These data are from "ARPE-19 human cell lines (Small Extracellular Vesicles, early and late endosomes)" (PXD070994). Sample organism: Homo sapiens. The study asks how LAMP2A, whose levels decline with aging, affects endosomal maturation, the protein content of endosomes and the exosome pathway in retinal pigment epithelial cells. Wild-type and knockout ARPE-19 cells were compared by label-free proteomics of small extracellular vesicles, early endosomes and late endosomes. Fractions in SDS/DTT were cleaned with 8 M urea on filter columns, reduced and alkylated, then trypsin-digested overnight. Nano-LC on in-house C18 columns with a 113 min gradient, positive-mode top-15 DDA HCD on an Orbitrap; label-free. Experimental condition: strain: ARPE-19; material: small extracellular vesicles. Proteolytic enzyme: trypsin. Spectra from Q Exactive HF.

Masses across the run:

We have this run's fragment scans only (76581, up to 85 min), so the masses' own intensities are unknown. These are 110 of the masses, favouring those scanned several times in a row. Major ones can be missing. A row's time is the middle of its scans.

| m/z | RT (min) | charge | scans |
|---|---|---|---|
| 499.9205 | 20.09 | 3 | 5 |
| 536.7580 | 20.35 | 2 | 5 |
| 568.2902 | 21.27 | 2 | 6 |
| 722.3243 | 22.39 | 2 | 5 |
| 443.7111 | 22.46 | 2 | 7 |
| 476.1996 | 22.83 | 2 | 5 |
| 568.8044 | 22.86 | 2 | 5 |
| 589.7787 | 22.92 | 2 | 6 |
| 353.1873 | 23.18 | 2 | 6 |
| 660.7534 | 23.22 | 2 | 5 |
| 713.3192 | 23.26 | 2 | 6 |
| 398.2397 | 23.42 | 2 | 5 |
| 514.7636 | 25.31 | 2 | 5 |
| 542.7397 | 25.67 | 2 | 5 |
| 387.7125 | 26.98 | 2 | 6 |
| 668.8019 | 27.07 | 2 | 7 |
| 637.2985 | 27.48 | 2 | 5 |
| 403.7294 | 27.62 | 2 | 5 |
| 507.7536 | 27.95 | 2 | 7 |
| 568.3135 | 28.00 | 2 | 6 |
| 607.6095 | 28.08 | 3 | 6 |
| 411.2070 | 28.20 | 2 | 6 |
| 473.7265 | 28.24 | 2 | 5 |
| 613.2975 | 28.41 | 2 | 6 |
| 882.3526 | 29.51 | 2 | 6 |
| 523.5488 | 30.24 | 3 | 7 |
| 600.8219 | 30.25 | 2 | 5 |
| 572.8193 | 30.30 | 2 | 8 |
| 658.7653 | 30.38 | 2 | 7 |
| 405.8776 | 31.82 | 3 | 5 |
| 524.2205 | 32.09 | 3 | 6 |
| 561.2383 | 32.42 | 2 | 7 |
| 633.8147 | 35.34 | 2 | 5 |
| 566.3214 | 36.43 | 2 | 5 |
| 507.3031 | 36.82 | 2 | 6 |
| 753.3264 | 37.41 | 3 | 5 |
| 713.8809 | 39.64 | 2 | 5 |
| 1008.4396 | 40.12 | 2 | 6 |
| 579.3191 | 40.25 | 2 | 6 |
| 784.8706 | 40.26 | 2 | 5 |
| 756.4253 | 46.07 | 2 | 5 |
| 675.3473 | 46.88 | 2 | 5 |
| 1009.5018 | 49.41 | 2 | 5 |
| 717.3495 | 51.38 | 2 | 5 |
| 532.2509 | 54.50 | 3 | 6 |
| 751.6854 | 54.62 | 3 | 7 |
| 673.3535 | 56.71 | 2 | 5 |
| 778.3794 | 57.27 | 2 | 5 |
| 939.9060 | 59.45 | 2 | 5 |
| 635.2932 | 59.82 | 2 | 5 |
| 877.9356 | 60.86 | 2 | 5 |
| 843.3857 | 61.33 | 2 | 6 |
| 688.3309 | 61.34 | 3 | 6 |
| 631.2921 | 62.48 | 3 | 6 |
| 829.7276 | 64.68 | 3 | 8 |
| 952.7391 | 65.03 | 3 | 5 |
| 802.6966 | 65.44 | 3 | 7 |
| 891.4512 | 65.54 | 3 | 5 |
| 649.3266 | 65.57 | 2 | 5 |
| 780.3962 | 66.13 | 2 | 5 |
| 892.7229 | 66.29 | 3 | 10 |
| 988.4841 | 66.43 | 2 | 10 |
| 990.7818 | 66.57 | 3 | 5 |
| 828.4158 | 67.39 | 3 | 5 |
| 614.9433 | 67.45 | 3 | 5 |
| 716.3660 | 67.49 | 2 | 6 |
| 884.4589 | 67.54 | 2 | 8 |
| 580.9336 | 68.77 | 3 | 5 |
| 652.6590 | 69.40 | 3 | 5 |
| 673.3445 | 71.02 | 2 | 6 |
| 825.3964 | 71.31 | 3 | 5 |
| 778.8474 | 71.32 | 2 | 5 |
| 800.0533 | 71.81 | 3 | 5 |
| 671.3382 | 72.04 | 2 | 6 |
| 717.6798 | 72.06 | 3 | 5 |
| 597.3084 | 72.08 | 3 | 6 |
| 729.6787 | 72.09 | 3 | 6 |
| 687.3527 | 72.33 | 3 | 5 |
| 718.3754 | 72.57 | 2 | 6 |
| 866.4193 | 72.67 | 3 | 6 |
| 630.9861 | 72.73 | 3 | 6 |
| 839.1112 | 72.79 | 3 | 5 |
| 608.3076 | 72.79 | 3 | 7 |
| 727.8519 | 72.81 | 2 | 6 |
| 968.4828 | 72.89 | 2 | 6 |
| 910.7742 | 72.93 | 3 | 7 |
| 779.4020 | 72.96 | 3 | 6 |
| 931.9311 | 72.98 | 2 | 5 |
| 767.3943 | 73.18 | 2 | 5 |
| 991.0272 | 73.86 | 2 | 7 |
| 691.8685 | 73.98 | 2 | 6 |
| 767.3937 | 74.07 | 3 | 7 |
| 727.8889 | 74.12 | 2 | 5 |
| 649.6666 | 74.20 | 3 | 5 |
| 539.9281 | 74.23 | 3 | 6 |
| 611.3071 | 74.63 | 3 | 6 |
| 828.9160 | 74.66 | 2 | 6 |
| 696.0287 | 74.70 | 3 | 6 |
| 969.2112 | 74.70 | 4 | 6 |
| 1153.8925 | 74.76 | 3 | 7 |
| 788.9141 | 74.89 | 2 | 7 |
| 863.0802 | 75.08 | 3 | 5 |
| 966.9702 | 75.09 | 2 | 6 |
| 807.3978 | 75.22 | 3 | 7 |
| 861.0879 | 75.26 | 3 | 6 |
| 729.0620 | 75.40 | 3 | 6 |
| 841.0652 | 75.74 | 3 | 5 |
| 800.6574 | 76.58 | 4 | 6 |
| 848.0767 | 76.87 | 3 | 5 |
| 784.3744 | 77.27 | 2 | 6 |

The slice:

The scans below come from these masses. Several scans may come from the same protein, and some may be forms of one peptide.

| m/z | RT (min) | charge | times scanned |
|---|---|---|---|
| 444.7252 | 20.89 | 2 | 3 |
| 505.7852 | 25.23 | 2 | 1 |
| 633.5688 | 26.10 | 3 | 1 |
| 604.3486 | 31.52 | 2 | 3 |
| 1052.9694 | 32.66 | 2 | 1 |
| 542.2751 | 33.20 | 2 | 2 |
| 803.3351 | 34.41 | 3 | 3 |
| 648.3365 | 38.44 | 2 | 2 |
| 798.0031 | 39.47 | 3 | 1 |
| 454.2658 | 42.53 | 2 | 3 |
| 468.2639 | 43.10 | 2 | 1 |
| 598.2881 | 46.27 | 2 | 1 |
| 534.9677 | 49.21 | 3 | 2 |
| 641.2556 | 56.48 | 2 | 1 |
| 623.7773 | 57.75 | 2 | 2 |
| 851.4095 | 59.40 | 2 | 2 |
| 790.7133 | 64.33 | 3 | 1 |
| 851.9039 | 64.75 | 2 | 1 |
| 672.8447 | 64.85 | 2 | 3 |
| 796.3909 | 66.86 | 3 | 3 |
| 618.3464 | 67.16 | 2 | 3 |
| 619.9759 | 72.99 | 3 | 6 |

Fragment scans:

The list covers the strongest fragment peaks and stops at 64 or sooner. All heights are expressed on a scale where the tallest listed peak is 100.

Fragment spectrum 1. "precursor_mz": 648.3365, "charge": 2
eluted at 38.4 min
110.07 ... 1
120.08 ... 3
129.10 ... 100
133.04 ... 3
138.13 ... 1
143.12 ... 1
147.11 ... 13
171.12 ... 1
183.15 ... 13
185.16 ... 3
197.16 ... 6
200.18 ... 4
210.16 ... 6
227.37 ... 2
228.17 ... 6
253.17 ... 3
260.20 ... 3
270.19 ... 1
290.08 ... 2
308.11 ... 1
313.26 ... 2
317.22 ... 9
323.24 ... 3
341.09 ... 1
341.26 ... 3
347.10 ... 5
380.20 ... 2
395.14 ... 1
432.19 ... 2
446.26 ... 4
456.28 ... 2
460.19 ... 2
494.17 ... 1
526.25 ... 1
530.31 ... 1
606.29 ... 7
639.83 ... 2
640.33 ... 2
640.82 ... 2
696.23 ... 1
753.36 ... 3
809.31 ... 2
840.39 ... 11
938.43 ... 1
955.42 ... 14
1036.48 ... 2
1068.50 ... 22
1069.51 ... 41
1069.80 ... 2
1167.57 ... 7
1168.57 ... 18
Candidate sequences:
* KVLDSFC(cam)EGLK	almost certain
Source protein: Hemoglobin fetal subunit beta (P02081, Bos taurus) (or a close relative), a common contaminant
Interpreted peaks: y1 (147.11) | y2 (260.20) | y3 (317.22) | y4 (446.26) | y5 (606.29) | y6 (753.36) | y7 (840.39) | y8 (955.42) | y9 (1068.50) | y10 (1167.57) | b2 (228.17) | b3 (341.26) | b4 (456.28) | b9 (1036.48) | y1-H2O (129.10) | y9-NH3++ (526.25) | b2-H2O (210.16) | b3-H2O (323.24) | a2 (200.18) | a3 (313.26) | parent-NH3++ (639.83) | int(C(cam)EG) (347.10) | int(C(cam)EGL) (460.19) | int(FC(cam)EG) (494.17) | F immonium (120.08) | C(cam) immonium (133.04)

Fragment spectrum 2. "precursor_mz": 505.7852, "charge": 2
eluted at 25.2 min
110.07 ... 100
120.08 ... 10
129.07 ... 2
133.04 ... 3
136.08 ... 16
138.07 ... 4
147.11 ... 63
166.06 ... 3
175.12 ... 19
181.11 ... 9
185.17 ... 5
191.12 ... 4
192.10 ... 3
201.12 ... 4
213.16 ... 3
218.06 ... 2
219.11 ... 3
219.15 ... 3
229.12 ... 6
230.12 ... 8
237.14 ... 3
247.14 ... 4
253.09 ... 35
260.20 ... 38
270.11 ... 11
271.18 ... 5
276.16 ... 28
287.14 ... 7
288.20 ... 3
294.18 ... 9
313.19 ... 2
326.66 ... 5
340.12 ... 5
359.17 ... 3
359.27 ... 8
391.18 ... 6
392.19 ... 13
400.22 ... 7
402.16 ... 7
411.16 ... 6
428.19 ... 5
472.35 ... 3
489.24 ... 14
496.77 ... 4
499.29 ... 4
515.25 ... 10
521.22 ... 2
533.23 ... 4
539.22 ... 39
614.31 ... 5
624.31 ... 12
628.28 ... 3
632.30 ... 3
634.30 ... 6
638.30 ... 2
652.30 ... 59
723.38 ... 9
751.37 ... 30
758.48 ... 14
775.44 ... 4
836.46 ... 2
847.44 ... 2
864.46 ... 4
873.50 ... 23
Candidate sequences:
* HDSAQLVLK	almost certain
Source protein: Disintegrin and metalloproteinase domain-containing protein 9 (ADAM9, Q13443)
Interpreted peaks: y1 (147.11) | y2 (260.20) | y3 (359.27) | y4 (472.35) | y7 (758.48) | y8 (873.50) | b2 (253.09) | b3 (340.12) | b4 (411.16) | b5 (539.22) | b5++ (270.11) | b6 (652.30) | b6++ (326.66) | b7 (751.37) | b8 (864.46) | b5-H2O (521.22) | b6-H2O (634.30) | b8-NH3 (847.44) | a6 (624.31) | a7 (723.38) | a8 (836.46) | int(LV-CO) (185.17) | int(LV) (213.16) | int(SAQ) (287.14) | int(AQL) (313.19) | int(SAQL) (400.22) | int(DSAQ) (402.16) | H immonium (110.07)

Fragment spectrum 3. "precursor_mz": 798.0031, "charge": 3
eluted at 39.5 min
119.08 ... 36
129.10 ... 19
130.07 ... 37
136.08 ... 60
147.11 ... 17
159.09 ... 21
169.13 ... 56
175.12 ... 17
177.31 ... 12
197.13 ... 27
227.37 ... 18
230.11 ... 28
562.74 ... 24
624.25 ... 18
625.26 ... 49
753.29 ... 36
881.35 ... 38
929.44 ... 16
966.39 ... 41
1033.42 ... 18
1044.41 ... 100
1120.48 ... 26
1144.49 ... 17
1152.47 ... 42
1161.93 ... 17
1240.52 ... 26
Candidate sequences:
* TQSGNHPEDWPVYQEGC(cam)MEK	highly likely
Source protein: CD82 antigen (CD82, P27701)
Interpreted peaks: y1 (147.11) | y5 (624.25) | y6 (753.29) | y7 (881.35) | y8 (1044.41) | y10 (1240.52) | b2 (230.11) | b6 (625.26) | b9 (966.39) | b10 (1152.47) | y1-H2O (129.10) | int(PV-CO) (169.13) | int(PV) (197.13) | Y immonium (136.08) | W immonium (159.09)

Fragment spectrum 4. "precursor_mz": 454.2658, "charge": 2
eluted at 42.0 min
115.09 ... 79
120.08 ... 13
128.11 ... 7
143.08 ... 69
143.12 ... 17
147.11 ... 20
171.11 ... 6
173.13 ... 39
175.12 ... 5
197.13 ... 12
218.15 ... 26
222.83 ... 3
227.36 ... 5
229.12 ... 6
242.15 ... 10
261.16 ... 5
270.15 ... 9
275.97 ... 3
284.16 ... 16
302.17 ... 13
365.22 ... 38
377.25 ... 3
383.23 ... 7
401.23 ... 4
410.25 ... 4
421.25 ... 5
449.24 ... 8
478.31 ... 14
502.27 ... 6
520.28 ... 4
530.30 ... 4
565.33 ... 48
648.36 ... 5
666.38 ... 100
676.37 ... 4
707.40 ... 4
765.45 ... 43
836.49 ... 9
Candidate sequences:
* AAVTSLFAK	almost certain
Source protein: Hemoglobin fetal subunit beta (P02081, Bos taurus) (or a close relative), a common contaminant
Interpreted peaks: y1 (147.11) | y2 (218.15) | y3 (365.22) | y4 (478.31) | y5 (565.33) | y6 (666.38) | y7 (765.45) | y7++ (383.23) | y8 (836.49) | b2 (143.08) | b3 (242.15) | y6-H2O (648.36) | a2 (115.09) | int(AV-CO) (143.12) | int(AV) (171.11) | int(LF) (261.16) | int(TSL-H2O) (284.16) | int(TSL) (302.17) | int(TSLF) (449.24) | F immonium (120.08)

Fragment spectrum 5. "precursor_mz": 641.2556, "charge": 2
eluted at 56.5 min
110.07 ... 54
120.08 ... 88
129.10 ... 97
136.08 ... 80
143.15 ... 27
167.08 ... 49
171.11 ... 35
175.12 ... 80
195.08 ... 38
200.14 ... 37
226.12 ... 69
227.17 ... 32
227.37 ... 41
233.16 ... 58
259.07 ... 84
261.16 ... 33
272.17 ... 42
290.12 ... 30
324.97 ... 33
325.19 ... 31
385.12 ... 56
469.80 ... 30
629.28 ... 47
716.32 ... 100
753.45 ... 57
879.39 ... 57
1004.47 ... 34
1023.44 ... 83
Candidate sequences:
* (pyro)-QM(ox)GSYSC(cam)FFR	almost certain
Source protein: Embigin (EMB, Q6PCB8)
Interpreted peaks: y1 (175.12) | y4 (629.28) | y5 (716.32) | y6 (879.39) | y8 (1023.44) | b2 (259.07) | b2-CH4SO (195.08) | b4-H2O (385.12) | F immonium (120.08) | Y immonium (136.08)

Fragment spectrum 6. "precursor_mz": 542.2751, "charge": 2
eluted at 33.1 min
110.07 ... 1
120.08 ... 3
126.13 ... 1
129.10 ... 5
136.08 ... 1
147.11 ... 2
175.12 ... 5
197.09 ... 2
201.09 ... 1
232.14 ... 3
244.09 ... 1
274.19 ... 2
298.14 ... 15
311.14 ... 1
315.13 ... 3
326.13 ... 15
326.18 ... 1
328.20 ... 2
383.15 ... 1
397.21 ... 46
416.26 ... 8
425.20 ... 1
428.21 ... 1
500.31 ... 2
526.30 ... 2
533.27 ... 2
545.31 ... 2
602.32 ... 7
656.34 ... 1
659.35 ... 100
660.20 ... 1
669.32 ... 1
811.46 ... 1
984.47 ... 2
Candidate sequences:
* VD(-h2o)EVGGEALGR	highly likely
Source protein: Hemoglobin fetal subunit beta (P02081, Bos taurus) (or a close relative), a common contaminant
Interpreted peaks: y1 (175.12) | y2 (232.14) | y4 (416.26) | y5 (545.31) | y6 (602.32) | y7 (659.35) | y10 (984.47) | b2 (197.09) | b3 (326.13) | b4 (425.20) | y3-NH3 (328.20) | a3 (298.14) | a4 (397.21) | parent-H2O++ (533.27) | int(EA) (201.09) | int(GGE) (244.09) | int(GGEA) (315.13)

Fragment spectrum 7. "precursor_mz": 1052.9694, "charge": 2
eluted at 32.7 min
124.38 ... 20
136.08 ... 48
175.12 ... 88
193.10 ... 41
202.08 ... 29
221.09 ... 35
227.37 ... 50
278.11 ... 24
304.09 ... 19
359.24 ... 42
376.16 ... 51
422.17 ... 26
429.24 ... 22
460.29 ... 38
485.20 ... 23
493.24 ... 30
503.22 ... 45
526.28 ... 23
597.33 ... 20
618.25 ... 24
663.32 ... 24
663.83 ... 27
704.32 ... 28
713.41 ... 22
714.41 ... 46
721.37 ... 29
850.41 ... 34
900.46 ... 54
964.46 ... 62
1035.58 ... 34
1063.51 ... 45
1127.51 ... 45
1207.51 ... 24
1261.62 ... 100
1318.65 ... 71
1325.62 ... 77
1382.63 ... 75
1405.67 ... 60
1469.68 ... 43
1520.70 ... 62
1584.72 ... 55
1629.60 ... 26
Candidate sequences:
* GYGGSVDSGPTYNEM(ox)NTALR	almost certain
Source protein: Disintegrin and metalloproteinase domain-containing protein 9 (ADAM9, Q13443)
Interpreted peaks: y1 (175.12) | y3 (359.24) | y4 (460.29) | y6 (721.37) | y7 (850.41) | y8 (964.46) | y9 (1127.51) | y11 (1325.62) | y11++ (663.32) | y12 (1382.63) | y13 (1469.68) | y14 (1584.72) | b2 (221.09) | b3 (278.11) | b5 (422.17) | y8-CH4SO (900.46) | y11-CH4SO (1261.62) | y12-CH4SO (1318.65) | y13-CH4SO (1405.67) | y14-CH4SO (1520.70) | b6-H2O (503.22) | b7-H2O (618.25) | a2 (193.10) | int(GGS) (202.08) | Y immonium (136.08) | y11++ 13C (663.83)

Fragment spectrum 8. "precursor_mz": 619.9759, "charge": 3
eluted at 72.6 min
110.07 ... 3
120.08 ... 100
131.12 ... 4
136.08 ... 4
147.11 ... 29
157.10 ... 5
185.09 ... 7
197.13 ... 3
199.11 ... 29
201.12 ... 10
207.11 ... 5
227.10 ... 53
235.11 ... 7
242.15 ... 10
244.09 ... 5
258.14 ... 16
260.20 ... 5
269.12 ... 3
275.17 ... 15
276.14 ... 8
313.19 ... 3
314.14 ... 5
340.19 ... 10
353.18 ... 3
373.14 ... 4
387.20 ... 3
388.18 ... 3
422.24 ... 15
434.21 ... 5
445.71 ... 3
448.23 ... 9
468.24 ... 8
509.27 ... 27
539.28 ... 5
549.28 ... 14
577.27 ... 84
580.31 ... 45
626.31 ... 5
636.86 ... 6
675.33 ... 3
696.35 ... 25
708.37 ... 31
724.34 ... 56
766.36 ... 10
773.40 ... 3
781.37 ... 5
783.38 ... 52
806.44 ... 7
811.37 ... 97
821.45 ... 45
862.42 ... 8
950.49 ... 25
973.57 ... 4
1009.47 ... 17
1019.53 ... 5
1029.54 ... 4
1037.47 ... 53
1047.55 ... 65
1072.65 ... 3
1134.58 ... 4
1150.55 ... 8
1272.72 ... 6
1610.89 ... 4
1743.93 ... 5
Candidate sequences:
* RFGSEFSPELQASFQK	almost certain
Source protein: Hemoglobin fetal subunit beta (P02081, Bos taurus) (or a close relative), a common contaminant
Interpreted peaks: y1 (147.11) | y2 (275.17) | y3 (422.24) | y4 (509.27) | y5 (580.31) | y6 (708.37) | y7 (821.45) | y8 (950.49) | y9 (1047.55) | y10 (1134.58) | b4 (448.23) | b5 (577.27) | b6 (724.34) | b7 (811.37) | b9 (1037.47) | b10 (1150.55) | b12++ (675.33) | y2-NH3 (258.14) | y9-H2O (1029.54) | b8-H2O++ (445.71) | b14-H2O++ (783.38) | a5 (549.28) | a6 (696.35) | a9 (1009.47) | int(SP-CO) (157.10) | int(SP) (185.09) | int(PE-CO) (199.11) | int(FS-CO) (207.11) | int(PE) (227.10) | int(FS) (235.11) | int(LQ) (242.15) | int(FQ) (276.14) | int(LQA) (313.19) | int(SPE) (314.14) | int(PEL) (340.19) | int(QASF) (434.21) | int(PELQ) (468.24) | int(PELQA) (539.28) | int(PELQAS) (626.31) | F immonium (120.08)

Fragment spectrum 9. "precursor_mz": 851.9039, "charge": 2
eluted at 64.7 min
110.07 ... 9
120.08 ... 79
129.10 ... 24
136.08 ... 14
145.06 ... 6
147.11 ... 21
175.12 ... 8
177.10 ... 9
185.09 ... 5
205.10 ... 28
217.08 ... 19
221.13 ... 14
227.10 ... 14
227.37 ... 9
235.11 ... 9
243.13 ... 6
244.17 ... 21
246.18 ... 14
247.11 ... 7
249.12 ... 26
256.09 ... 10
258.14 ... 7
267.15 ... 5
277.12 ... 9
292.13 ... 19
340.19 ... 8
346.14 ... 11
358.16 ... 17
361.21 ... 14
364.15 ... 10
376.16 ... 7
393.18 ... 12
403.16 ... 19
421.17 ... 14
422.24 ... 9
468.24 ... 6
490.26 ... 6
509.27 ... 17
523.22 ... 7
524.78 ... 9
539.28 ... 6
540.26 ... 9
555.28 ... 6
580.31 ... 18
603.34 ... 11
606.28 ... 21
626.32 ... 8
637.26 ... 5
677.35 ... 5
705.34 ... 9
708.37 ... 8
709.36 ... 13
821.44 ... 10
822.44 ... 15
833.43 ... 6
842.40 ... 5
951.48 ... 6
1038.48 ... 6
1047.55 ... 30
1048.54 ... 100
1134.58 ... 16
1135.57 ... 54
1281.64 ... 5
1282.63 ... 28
Against scan 8, the neutral mass is about 155.11 Da lighter. The peaks in common include scan 8's y1, y3, y4 and y5.
Candidate sequences:
* FGSEFSPELQ(deam)ASFQK	highly likely
Source protein: Hemoglobin fetal subunit beta (P02081, Bos taurus) (or a close relative), a common contaminant
Interpreted peaks: y1 (147.11) | y3 (422.24) | y4 (509.27) | y5 (580.31) | y6 (709.36) | y7 (822.44) | y8 (951.48) | y9 (1048.54) | y9++ (524.78) | y10 (1135.57) | y11 (1282.63) | b2 (205.10) | b3 (292.13) | b4 (421.17) | y1-H2O (129.10) | y2-NH3 (258.14) | b4-H2O (403.16) | b6-H2O (637.26) | a2 (177.10) | a4 (393.18) | int(GS) (145.06) | int(SP) (185.09) | int(SE) (217.08) | int(PE) (227.10) | int(FS) (235.11) | int(EL) (243.13) | int(EF-CO) (249.12) | int(EF) (277.12) | int(PEL) (340.19) | int(SEF) (364.15) | F immonium (120.08)

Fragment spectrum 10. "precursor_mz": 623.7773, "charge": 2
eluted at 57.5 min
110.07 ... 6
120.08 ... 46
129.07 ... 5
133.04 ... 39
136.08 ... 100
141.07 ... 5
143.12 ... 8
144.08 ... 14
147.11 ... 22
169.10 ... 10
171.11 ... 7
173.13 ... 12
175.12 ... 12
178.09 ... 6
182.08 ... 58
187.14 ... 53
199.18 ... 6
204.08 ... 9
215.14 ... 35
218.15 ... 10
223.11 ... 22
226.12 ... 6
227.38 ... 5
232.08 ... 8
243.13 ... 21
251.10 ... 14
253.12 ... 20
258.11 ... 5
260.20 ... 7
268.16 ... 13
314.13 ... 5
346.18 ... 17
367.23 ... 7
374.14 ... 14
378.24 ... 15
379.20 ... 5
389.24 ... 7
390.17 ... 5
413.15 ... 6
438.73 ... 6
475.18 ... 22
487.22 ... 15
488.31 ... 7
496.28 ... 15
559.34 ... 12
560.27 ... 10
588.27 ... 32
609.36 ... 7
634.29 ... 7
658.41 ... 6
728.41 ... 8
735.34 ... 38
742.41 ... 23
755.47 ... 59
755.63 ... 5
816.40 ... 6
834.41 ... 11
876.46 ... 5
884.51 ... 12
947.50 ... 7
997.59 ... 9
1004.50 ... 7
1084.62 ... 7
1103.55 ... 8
Candidate sequences:
* TPM(ox)EIFVC(cam)AY	highly likely
Source protein: Vitamin D-binding protein (GC, Q3MHN5, Bos taurus), a common contaminant
Interpreted peaks: y1 (182.08) | y2 (253.12) | y3 (413.15) | b4 (475.18) | b5 (588.27) | b6 (735.34) | b7 (834.41) | b7-H2O (816.40) | a2 (171.11) | a5 (560.27) | int(PM(ox)E) (374.14) | int(M(ox)EI) (390.17) | int(PM(ox)EI) (487.22) | int(PM(ox)EIF) (634.29) | F immonium (120.08) | C(cam) immonium (133.04) | Y immonium (136.08)

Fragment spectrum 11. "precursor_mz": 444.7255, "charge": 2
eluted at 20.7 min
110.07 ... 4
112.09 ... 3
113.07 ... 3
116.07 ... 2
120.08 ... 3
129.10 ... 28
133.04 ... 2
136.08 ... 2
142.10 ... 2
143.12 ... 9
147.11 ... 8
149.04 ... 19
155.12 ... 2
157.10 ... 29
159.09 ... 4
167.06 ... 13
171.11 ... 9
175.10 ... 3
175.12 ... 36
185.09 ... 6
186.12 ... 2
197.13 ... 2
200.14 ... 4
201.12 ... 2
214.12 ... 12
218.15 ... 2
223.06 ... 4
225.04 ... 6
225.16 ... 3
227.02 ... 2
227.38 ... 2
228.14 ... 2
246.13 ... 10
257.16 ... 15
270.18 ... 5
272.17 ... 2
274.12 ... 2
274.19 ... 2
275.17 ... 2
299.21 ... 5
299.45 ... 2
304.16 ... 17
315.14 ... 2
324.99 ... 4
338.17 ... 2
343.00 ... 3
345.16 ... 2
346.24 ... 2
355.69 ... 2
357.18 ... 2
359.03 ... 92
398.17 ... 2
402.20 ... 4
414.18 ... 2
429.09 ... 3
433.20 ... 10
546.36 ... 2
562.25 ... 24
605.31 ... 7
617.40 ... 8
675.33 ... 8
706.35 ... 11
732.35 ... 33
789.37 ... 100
Candidate sequences:
* VGGLEEER	almost certain
Source protein: Amyloid beta precursor like protein 2 (APLP2, Q06481)
Interpreted peaks: y1 (175.12) | y2 (304.16) | y3 (433.20) | y4 (562.25) | y5 (675.33) | y5++ (338.17) | y6 (732.35) | y7 (789.37) | b2 (157.10) | b3 (214.12) | a2 (129.10) | a3 (186.12) | int(GL-CO) (143.12) | int(GL) (171.11) | int(GGL) (228.14) | R-NH3 immonium (112.09)

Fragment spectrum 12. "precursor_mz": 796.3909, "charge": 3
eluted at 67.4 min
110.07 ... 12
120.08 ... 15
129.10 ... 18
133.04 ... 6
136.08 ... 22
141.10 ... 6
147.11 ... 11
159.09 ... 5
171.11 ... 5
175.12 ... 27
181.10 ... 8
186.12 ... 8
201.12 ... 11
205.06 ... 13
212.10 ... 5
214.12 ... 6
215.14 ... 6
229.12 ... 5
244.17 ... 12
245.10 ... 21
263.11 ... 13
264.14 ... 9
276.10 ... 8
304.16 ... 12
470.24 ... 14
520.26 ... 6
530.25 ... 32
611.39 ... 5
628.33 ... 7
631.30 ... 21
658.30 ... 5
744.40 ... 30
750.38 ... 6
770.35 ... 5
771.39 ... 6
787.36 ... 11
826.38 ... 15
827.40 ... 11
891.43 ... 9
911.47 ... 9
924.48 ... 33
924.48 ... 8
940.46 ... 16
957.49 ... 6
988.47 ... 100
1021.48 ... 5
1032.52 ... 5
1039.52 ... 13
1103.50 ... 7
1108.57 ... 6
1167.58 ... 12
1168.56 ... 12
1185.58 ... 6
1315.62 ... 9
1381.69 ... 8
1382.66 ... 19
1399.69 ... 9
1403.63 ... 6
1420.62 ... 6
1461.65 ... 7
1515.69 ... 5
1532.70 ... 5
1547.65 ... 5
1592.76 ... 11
Candidate sequences:
* QYGTISHGIVEVDPM(ox)LTPEER	almost certain
Source protein: Amyloid beta precursor like protein 2 (APLP2, Q06481)
Interpreted peaks: y1 (175.12) | y2 (304.16) | y4 (530.25) | y5 (631.30) | y6 (744.40) | y7 (891.43) | y8 (988.47) | y9 (1103.50) | b7 (787.36) | b9 (957.49) | b11 (1185.58) | b13 (1399.69) | y8-CH4SO (924.48) | b7-NH3 (770.35) | b8-H2O (826.38) | b9-NH3 (940.46) | b9-H2O++ (470.24) | b10-NH3 (1039.52) | b10-NH3++ (520.26) | b11-H2O (1167.58) | b11-NH3 (1168.56) | b13-H2O (1381.69) | b13-NH3 (1382.66) | a2 (264.14) | int(GI) (171.11) | int(IS) (201.12) | int(TI) (215.14) | int(VE) (229.12) | int(PM(ox)) (245.10) | H immonium (110.07) | Y immonium (136.08)

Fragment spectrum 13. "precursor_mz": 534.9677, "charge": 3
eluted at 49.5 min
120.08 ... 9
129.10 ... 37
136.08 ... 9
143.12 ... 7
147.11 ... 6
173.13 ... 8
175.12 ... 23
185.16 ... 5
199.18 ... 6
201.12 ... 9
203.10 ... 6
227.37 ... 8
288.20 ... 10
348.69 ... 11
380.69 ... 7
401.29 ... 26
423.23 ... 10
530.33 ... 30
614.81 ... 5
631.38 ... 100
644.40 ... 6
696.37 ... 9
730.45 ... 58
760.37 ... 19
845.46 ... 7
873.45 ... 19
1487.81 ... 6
Candidate sequences:
* LKQEM(ox)GGIVTELIR	almost certain
Source protein: CD82 antigen (CD82, P27701)
Interpreted peaks: y1 (175.12) | y2 (288.20) | y3 (401.29) | y4 (530.33) | y5 (631.38) | y6 (730.45) | b7 (760.37) | b7++ (380.69) | b8 (873.45) | b7-CH4SO (696.37) | int(VT-CO) (173.13) | int(VT) (201.12)

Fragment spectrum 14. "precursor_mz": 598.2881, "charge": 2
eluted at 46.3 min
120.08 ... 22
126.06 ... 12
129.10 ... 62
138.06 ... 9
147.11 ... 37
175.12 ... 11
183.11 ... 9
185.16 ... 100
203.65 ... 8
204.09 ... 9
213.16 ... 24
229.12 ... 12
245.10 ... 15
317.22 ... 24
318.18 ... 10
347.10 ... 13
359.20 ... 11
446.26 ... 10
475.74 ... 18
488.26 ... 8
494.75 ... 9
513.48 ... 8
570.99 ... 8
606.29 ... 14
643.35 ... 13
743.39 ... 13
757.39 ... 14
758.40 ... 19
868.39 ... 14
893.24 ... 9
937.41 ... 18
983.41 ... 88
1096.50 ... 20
Against scan 1, this peptide measures about 100.10 Da lighter. Recurring here: scan 1's y1, y3, y4 and y5.
Candidate sequences:
* VLDS(fo)FC(cam)EGLK	highly likely
Source protein: Hemoglobin fetal subunit beta (P02081, Bos taurus) (or a close relative), a common contaminant
Interpreted peaks: y1 (147.11) | y3 (317.22) | y4 (446.26) | y5 (606.29) | y7 (868.39) | y8 (983.41) | y9 (1096.50) | b2 (213.16) | y1-H2O (129.10) | a2 (185.16) | int(LD) (229.12) | int(C(cam)EG) (347.10) | F immonium (120.08)

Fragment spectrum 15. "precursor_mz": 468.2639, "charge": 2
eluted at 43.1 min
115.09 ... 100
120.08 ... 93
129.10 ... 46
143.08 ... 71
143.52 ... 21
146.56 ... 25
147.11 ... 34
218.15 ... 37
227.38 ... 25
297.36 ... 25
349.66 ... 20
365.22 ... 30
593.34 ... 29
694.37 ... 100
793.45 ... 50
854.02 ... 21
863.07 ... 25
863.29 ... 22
Compared with scan 4, the neutral mass is about 28.00 Da heavier. The peaks in common include scan 4's b2, y1, y2 and y3. Shifted by that mass: scan 4's y5 to 593.34, y6 to 694.37, y7 to 793.45.
Candidate sequences:
* AAVTS(fo)LFAK	highly likely
Source protein: Hemoglobin fetal subunit beta (P02081, Bos taurus) (or a close relative), a common contaminant
Interpreted peaks: y1 (147.11) | y2 (218.15) | y3 (365.22) | y5 (593.34) | y6 (694.37) | y7 (793.45) | b2 (143.08) | y1-H2O (129.10) | a2 (115.09) | F immonium (120.08)

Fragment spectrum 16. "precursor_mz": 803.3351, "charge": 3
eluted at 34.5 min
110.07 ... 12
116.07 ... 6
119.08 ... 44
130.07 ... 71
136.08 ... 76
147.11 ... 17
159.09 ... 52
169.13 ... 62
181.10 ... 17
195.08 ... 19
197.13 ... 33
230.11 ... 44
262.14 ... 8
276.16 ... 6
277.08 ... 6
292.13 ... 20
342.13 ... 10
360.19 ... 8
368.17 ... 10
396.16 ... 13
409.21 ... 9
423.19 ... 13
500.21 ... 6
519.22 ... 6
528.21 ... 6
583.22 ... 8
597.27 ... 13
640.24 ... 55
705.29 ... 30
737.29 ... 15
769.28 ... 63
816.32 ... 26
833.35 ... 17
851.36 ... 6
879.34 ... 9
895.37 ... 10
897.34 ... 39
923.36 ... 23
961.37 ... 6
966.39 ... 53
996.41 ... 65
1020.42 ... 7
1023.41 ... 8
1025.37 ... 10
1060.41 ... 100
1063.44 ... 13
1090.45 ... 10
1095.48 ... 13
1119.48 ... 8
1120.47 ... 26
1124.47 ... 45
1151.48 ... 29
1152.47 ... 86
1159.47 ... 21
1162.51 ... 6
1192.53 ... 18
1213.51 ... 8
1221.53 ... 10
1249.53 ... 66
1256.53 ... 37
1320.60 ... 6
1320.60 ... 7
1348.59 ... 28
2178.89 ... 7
Relative to scan 3, this peptide measures about 16.00 Da heavier. The peaks in common include that scan's b2, b9, b10 and y1. Shifted by that mass: scan 3's y5 to 640.24, y6 to 769.28, y7 to 897.34, y8 to 1060.41, y10 to 1256.53.
Candidate sequences:
* TQSGNHPEDWPVYQEGC(cam)M(ox)EK	almost certain
Source protein: CD82 antigen (CD82, P27701)
Interpreted peaks: y1 (147.11) | y2 (276.16) | y3 (423.19) | y4 (583.22) | y5 (640.24) | y6 (769.28) | y7 (897.34) | y8 (1060.41) | y9 (1159.47) | y10 (1256.53) | y18 (2178.89) | b2 (230.11) | b8 (851.36) | b9 (966.39) | b10 (1152.47) | b11 (1249.53) | b12 (1348.59) | y4-CH4SO (519.22) | y6-CH4SO (705.29) | y8-CH4SO (996.41) | y9-CH4SO (1095.48) | y10-CH4SO (1192.53) | b8-H2O (833.35) | a10 (1124.47) | a11 (1221.53) | a12 (1320.60) | int(PV-CO) (169.13) | int(PV) (197.13) | int(M(ox)E) (277.08) | int(YQ) (292.13) | int(PED) (342.13) | int(PVY) (360.19) | int(SGNH) (396.16) | int(PEDW) (528.21) | H immonium (110.07) | Y immonium (136.08) | W immonium (159.09)

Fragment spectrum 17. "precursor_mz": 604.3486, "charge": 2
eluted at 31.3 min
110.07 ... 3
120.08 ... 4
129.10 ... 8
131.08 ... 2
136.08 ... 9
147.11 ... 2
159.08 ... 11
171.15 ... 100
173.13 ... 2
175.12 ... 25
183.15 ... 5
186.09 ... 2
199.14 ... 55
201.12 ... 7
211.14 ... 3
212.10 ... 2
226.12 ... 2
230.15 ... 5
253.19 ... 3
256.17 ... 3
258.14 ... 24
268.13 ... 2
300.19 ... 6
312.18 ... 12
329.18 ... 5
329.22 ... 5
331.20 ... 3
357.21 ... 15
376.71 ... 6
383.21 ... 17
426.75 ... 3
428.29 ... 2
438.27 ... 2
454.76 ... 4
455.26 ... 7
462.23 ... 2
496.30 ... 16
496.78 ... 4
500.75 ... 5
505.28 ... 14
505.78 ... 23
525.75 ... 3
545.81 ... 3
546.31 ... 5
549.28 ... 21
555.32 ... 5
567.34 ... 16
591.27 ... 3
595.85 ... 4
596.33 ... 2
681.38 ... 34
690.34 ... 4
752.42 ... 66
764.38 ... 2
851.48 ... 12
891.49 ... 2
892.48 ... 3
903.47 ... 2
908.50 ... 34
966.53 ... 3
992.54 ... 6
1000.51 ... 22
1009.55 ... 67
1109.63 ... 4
Candidate sequences:
* VVTGVANALAHR	almost certain
Source protein: Hemoglobin fetal subunit beta (P02081, Bos taurus) (or a close relative), a common contaminant
Interpreted peaks: y1 (175.12) | y2 (312.18) | y3 (383.21) | y4 (496.30) | y5 (567.34) | y6 (681.38) | y7 (752.42) | y7++ (376.71) | y8 (851.48) | y9 (908.50) | y9++ (454.76) | y10 (1009.55) | y10++ (505.28) | b2 (199.14) | b3 (300.19) | b4 (357.21) | y11-H2O++ (545.81) | b5-H2O (438.27) | a2 (171.15) | int(TG-CO) (131.08) | int(TG) (159.08) | int(VT-CO) (173.13) | int(AN) (186.09) | int(VT) (201.12) | int(ALA) (256.17) | int(VTG) (258.14) | H immonium (110.07)

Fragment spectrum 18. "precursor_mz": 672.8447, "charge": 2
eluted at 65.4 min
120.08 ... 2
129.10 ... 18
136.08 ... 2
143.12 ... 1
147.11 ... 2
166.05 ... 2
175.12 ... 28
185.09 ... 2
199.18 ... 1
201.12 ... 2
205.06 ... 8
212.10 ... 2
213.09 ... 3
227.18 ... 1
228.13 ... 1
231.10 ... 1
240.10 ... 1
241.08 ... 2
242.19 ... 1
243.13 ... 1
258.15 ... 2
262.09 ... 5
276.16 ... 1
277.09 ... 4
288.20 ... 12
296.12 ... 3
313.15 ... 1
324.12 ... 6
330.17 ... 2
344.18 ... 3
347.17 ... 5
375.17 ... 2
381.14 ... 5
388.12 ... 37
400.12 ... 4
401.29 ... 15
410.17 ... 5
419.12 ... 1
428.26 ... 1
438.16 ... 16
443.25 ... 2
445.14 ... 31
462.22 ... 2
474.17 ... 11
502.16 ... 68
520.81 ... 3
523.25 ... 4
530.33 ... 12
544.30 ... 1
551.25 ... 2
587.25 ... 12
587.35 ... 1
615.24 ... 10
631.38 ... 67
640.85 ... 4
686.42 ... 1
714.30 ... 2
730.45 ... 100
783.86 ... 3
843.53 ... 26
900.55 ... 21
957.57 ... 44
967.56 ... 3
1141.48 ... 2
Compared with scan 13, the neutral mass is about 258.21 Da lighter. The peaks in common include scan 13's y1, y2, y3, y4, y5 and y6. Shifted by that mass: scan 13's b7 to 502.16 (b5 here), b8 to 615.24 (b6 here).
Candidate sequences:
* (pyro)-QEM(ox)GGIVTELIR	almost certain
Source protein: CD82 antigen (CD82, P27701)
Interpreted peaks: y1 (175.12) | y2 (288.20) | y3 (401.29) | y4 (530.33) | y5 (631.38) | y6 (730.45) | y7 (843.53) | y8 (900.55) | y9 (957.57) | b2 (241.08) | b3 (388.12) | b4 (445.14) | b5 (502.16) | b6 (615.24) | b3-CH4SO (324.12) | b4-CH4SO (381.14) | b5-CH4SO (438.16) | b6-CH4SO (551.25) | a2 (213.09) | a5 (474.17) | a6 (587.25) | parent-CH4SO++ (640.85) | int(LI-CO) (199.18) | int(VT) (201.12) | int(M(ox)G) (205.06) | int(LI) (227.18) | int(GGI) (228.13) | int(TE) (231.10) | int(EL) (243.13) | int(M(ox)GG) (262.09) | int(EM(ox)) (277.09) | int(VTE) (330.17) | int(TEL) (344.18) | int(M(ox)GGI) (375.17) | int(IVTE) (443.25)

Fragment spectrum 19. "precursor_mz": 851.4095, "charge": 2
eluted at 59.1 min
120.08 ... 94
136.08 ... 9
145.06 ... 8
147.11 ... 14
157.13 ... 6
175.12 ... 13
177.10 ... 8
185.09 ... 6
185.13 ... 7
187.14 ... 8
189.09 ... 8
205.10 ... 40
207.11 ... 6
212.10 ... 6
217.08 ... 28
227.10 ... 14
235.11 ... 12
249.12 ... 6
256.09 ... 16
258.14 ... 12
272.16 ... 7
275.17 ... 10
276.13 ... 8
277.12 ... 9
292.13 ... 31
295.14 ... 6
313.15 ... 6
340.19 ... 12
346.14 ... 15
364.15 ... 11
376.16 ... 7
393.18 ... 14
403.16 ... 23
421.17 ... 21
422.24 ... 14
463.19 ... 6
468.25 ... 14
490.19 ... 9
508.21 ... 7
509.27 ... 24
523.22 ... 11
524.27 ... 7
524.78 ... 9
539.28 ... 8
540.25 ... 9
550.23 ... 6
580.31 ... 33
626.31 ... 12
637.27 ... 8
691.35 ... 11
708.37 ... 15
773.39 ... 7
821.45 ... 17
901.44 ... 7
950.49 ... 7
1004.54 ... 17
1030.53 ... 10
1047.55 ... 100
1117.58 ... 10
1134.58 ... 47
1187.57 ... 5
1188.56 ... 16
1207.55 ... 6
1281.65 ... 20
Relative to scan 9, this peptide measures about 0.99 Da lighter. The peaks in common include that scan's b2, b3, b4, y1, y3, y4 and y5. Shifted by that mass, divided by the ion's charge: that scan's y6 to 708.37, y7 to 821.45, y8 to 950.49, y9 to 1047.55, y9++ to 524.27.
Candidate sequences:
* FGSEFSPELQASFQK	almost certain
Source protein: Hemoglobin fetal subunit beta (P02081, Bos taurus) (or a close relative), a common contaminant
Interpreted peaks: y1 (147.11) | y2 (275.17) | y3 (422.24) | y4 (509.27) | y5 (580.31) | y6 (708.37) | y7 (821.45) | y8 (950.49) | y9 (1047.55) | y9++ (524.27) | y10 (1134.58) | y11 (1281.65) | b2 (205.10) | b3 (292.13) | b4 (421.17) | y2-NH3 (258.14) | y6-NH3 (691.35) | y9-NH3 (1030.53) | b4-H2O (403.16) | b5-H2O (550.23) | b6-H2O (637.27) | a2 (177.10) | a4 (393.18) | int(GS) (145.06) | int(SP) (185.09) | int(SE-CO) (189.09) | int(FS-CO) (207.11) | int(SE) (217.08) | int(PE) (227.10) | int(FS) (235.11) | int(EF-CO) (249.12) | int(FQ) (276.13) | int(EF) (277.12) | int(PEL) (340.19) | int(SEF-H2O) (346.14) | int(SEF) (364.15) | int(PELQ) (468.25) | int(PELQA) (539.28) | int(PELQAS) (626.31) | F immonium (120.08) | y9++ 13C (524.78)

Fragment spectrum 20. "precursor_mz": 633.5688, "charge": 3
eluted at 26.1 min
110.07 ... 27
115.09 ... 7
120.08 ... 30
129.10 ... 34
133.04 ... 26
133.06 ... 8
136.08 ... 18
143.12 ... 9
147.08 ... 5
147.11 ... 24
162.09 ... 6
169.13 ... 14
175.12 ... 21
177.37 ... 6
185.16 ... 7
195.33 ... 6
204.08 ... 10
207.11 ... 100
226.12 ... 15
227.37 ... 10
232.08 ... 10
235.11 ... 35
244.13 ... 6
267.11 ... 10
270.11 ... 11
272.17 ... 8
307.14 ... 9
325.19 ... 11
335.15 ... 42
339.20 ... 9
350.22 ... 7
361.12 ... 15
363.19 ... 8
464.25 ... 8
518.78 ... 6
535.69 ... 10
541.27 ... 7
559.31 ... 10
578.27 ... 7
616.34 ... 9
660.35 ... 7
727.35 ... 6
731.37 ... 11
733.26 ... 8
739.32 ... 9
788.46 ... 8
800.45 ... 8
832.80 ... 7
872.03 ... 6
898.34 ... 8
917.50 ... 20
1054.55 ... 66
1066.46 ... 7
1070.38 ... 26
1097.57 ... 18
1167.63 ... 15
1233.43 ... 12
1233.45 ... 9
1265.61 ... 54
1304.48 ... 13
Candidate sequences:
* SFAEC(cam)AYGDC(cam)C(cam)KDC(cam)R	almost certain
Source protein: Disintegrin and metalloproteinase domain-containing protein 9 (ADAM9, Q13443)
Interpreted peaks: y1 (175.12) | y2 (335.15) | y4 (578.27) | y6 (898.34) | y8 (1070.38) | y8++ (535.69) | y9 (1233.45) | y10 (1304.48) | y13++ (832.80) | b2 (235.11) | a2 (207.11) | int(AEC(cam)) (361.12) | F immonium (120.08) | C(cam) immonium (133.04) | Y immonium (136.08)

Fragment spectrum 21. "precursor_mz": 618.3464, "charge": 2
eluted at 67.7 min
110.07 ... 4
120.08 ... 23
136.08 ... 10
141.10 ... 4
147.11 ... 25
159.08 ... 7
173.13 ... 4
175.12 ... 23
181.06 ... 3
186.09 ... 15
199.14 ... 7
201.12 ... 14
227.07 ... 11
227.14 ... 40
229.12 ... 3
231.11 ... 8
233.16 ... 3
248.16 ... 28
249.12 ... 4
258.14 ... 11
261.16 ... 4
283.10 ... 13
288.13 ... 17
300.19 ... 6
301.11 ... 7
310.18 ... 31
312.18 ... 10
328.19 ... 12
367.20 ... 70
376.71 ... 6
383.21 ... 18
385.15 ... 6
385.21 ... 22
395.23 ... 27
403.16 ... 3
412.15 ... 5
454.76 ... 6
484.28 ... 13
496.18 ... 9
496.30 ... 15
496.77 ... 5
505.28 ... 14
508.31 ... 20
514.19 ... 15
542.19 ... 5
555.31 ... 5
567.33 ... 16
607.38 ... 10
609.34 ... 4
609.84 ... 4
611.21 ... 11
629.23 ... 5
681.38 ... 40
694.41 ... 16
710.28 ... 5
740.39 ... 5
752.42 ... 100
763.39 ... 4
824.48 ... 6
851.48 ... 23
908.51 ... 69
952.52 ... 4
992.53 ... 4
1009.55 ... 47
Compared with scan 17, the neutral mass is about 28.00 Da heavier. Recurring here: scan 17's y6, y7, y7++, y8, y9, y9++, y10 and y10++. Shifted by that mass: scan 17's b2 to 227.14, b3 to 328.19, b4 to 385.21.
Candidate sequences:
* (fo)-VVTGVANALAHR	highly likely
Source protein: Hemoglobin fetal subunit beta (P02081, Bos taurus) (or a close relative), a common contaminant
Interpreted peaks: y1 (175.12) | y2 (312.18) | y3 (383.21) | y4 (496.30) | y5 (567.33) | y6 (681.38) | y7 (752.42) | y7++ (376.71) | y8 (851.48) | y9 (908.51) | y9++ (454.76) | y10 (1009.55) | y10++ (505.28) | b2 (227.14) | b3 (328.19) | b4 (385.21) | b5 (484.28) | b6 (555.31) | b8 (740.39) | y10-NH3 (992.53) | y10-NH3++ (496.77) | b3-H2O (310.18) | b4-H2O (367.20) | a2 (199.14) | a3 (300.19) | parent-H2O++ (609.34) | parent-NH3++ (609.84) | int(TG) (159.08) | int(VT-CO) (173.13) | int(AN) (186.09) | int(VT) (201.12) | int(VTG) (258.14) | H immonium (110.07)

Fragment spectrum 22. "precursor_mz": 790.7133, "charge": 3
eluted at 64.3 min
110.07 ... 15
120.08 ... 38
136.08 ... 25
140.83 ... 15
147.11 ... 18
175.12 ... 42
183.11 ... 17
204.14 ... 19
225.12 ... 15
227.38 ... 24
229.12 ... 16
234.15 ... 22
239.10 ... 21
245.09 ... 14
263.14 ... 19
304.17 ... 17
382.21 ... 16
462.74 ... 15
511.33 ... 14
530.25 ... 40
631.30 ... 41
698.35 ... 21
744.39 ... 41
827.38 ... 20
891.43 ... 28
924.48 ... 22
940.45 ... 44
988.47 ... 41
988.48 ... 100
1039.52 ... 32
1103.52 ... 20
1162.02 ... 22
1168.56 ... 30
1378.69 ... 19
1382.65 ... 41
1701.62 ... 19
Compared with scan 12, the neutral mass is about 17.03 Da lighter. The peaks in common include scan 12's y1, y2, y4, y5, y6, y7, y8 and y9. Shifted by that mass: scan 12's b9 to 940.45, b11 to 1168.56, b13 to 1382.65.
Candidate sequences:
* (pyro)-QYGTISHGIVEVDPM(ox)LTPEER	almost certain
Source protein: Amyloid beta precursor like protein 2 (APLP2, Q06481)
Interpreted peaks: y1 (175.12) | y2 (304.17) | y4 (530.25) | y5 (631.30) | y6 (744.39) | y7 (891.43) | y8 (988.48) | y9 (1103.52) | b9 (940.45) | b10 (1039.52) | b11 (1168.56) | b13 (1382.65) | y8-CH4SO (924.48) | int(VE) (229.12) | int(PM(ox)) (245.09) | H immonium (110.07) | Y immonium (136.08)

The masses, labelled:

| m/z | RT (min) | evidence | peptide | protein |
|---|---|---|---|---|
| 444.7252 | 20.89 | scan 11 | VGGLEEER | APLP2 |
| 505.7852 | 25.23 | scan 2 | HDSAQLVLK | ADAM9 |
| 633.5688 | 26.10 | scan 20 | SFAEC(cam)AYGDC(cam)C(cam)KDC(cam)R | ADAM9 |
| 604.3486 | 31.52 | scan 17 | VVTGVANALAHR | Hemoglobin fetal subunit beta (P02081) of Bos taurus (or a close relative), a contaminant |
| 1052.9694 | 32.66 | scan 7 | GYGGSVDSGPTYNEM(ox)NTALR | ADAM9 |
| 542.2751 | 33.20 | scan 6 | VD(-h2o)EVGGEALGR | Hemoglobin fetal subunit beta (P02081) of Bos taurus (or a close relative), a contaminant |
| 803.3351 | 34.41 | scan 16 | TQSGNHPEDWPVYQEGC(cam)M(ox)EK | CD82 |
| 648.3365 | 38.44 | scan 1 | KVLDSFC(cam)EGLK | Hemoglobin fetal subunit beta (P02081) of Bos taurus (or a close relative), a contaminant |
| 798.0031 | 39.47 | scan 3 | TQSGNHPEDWPVYQEGC(cam)MEK | CD82 |
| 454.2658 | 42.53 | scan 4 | AAVTSLFAK | Hemoglobin fetal subunit beta (P02081) of Bos taurus (or a close relative), a contaminant |
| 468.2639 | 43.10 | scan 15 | AAVTS(fo)LFAK | Hemoglobin fetal subunit beta (P02081) of Bos taurus (or a close relative), a contaminant |
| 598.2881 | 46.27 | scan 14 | VLDS(fo)FC(cam)EGLK | Hemoglobin fetal subunit beta (P02081) of Bos taurus (or a close relative), a contaminant |
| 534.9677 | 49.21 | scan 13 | LKQEM(ox)GGIVTELIR | CD82 |
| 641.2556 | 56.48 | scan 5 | (pyro)-QM(ox)GSYSC(cam)FFR | EMB |
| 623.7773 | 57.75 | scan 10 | TPM(ox)EIFVC(cam)AY | GC of Bos taurus, a contaminant |
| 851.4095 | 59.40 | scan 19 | FGSEFSPELQASFQK | Hemoglobin fetal subunit beta (P02081) of Bos taurus (or a close relative), a contaminant |
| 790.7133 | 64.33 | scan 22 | (pyro)-QYGTISHGIVEVDPM(ox)LTPEER | APLP2 |
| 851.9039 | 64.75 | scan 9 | FGSEFSPELQ(deam)ASFQK | Hemoglobin fetal subunit beta (P02081) of Bos taurus (or a close relative), a contaminant |
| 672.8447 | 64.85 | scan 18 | (pyro)-QEM(ox)GGIVTELIR | CD82 |
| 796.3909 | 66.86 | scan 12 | QYGTISHGIVEVDPM(ox)LTPEER | APLP2 |
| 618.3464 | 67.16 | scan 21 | (fo)-VVTGVANALAHR | Hemoglobin fetal subunit beta (P02081) of Bos taurus (or a close relative), a contaminant |
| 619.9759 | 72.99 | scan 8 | RFGSEFSPELQASFQK | Hemoglobin fetal subunit beta (P02081) of Bos taurus (or a close relative), a contaminant |

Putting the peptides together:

- Scans 1, 4, 6, 8, 9, 14, 15, 17, 19 and 21: 7 peptides of Hemoglobin fetal subunit beta (P02081, Bos taurus), a common contaminant. These scans cover residues 8-16, 19-29, 65-75 and 116-143 of its 145 residues.
- Scans 2, 7 and 20: 3 peptides of Disintegrin and metalloproteinase domain-containing protein 9 (ADAM9, Q13443). These scans cover residues 298-306, 451-465 and 677-696 of its 819 residues.
- Scans 3, 13, 16 and 18: 3 peptides of CD82 antigen (CD82, P27701). These scans cover residues 113-126 and 200-219 of its 267 residues.
- Scans 11, 12 and 22: 2 peptides of Amyloid beta precursor like protein 2 (APLP2, Q06481). These scans cover residues 671-678 and 720-740 of its 763 residues.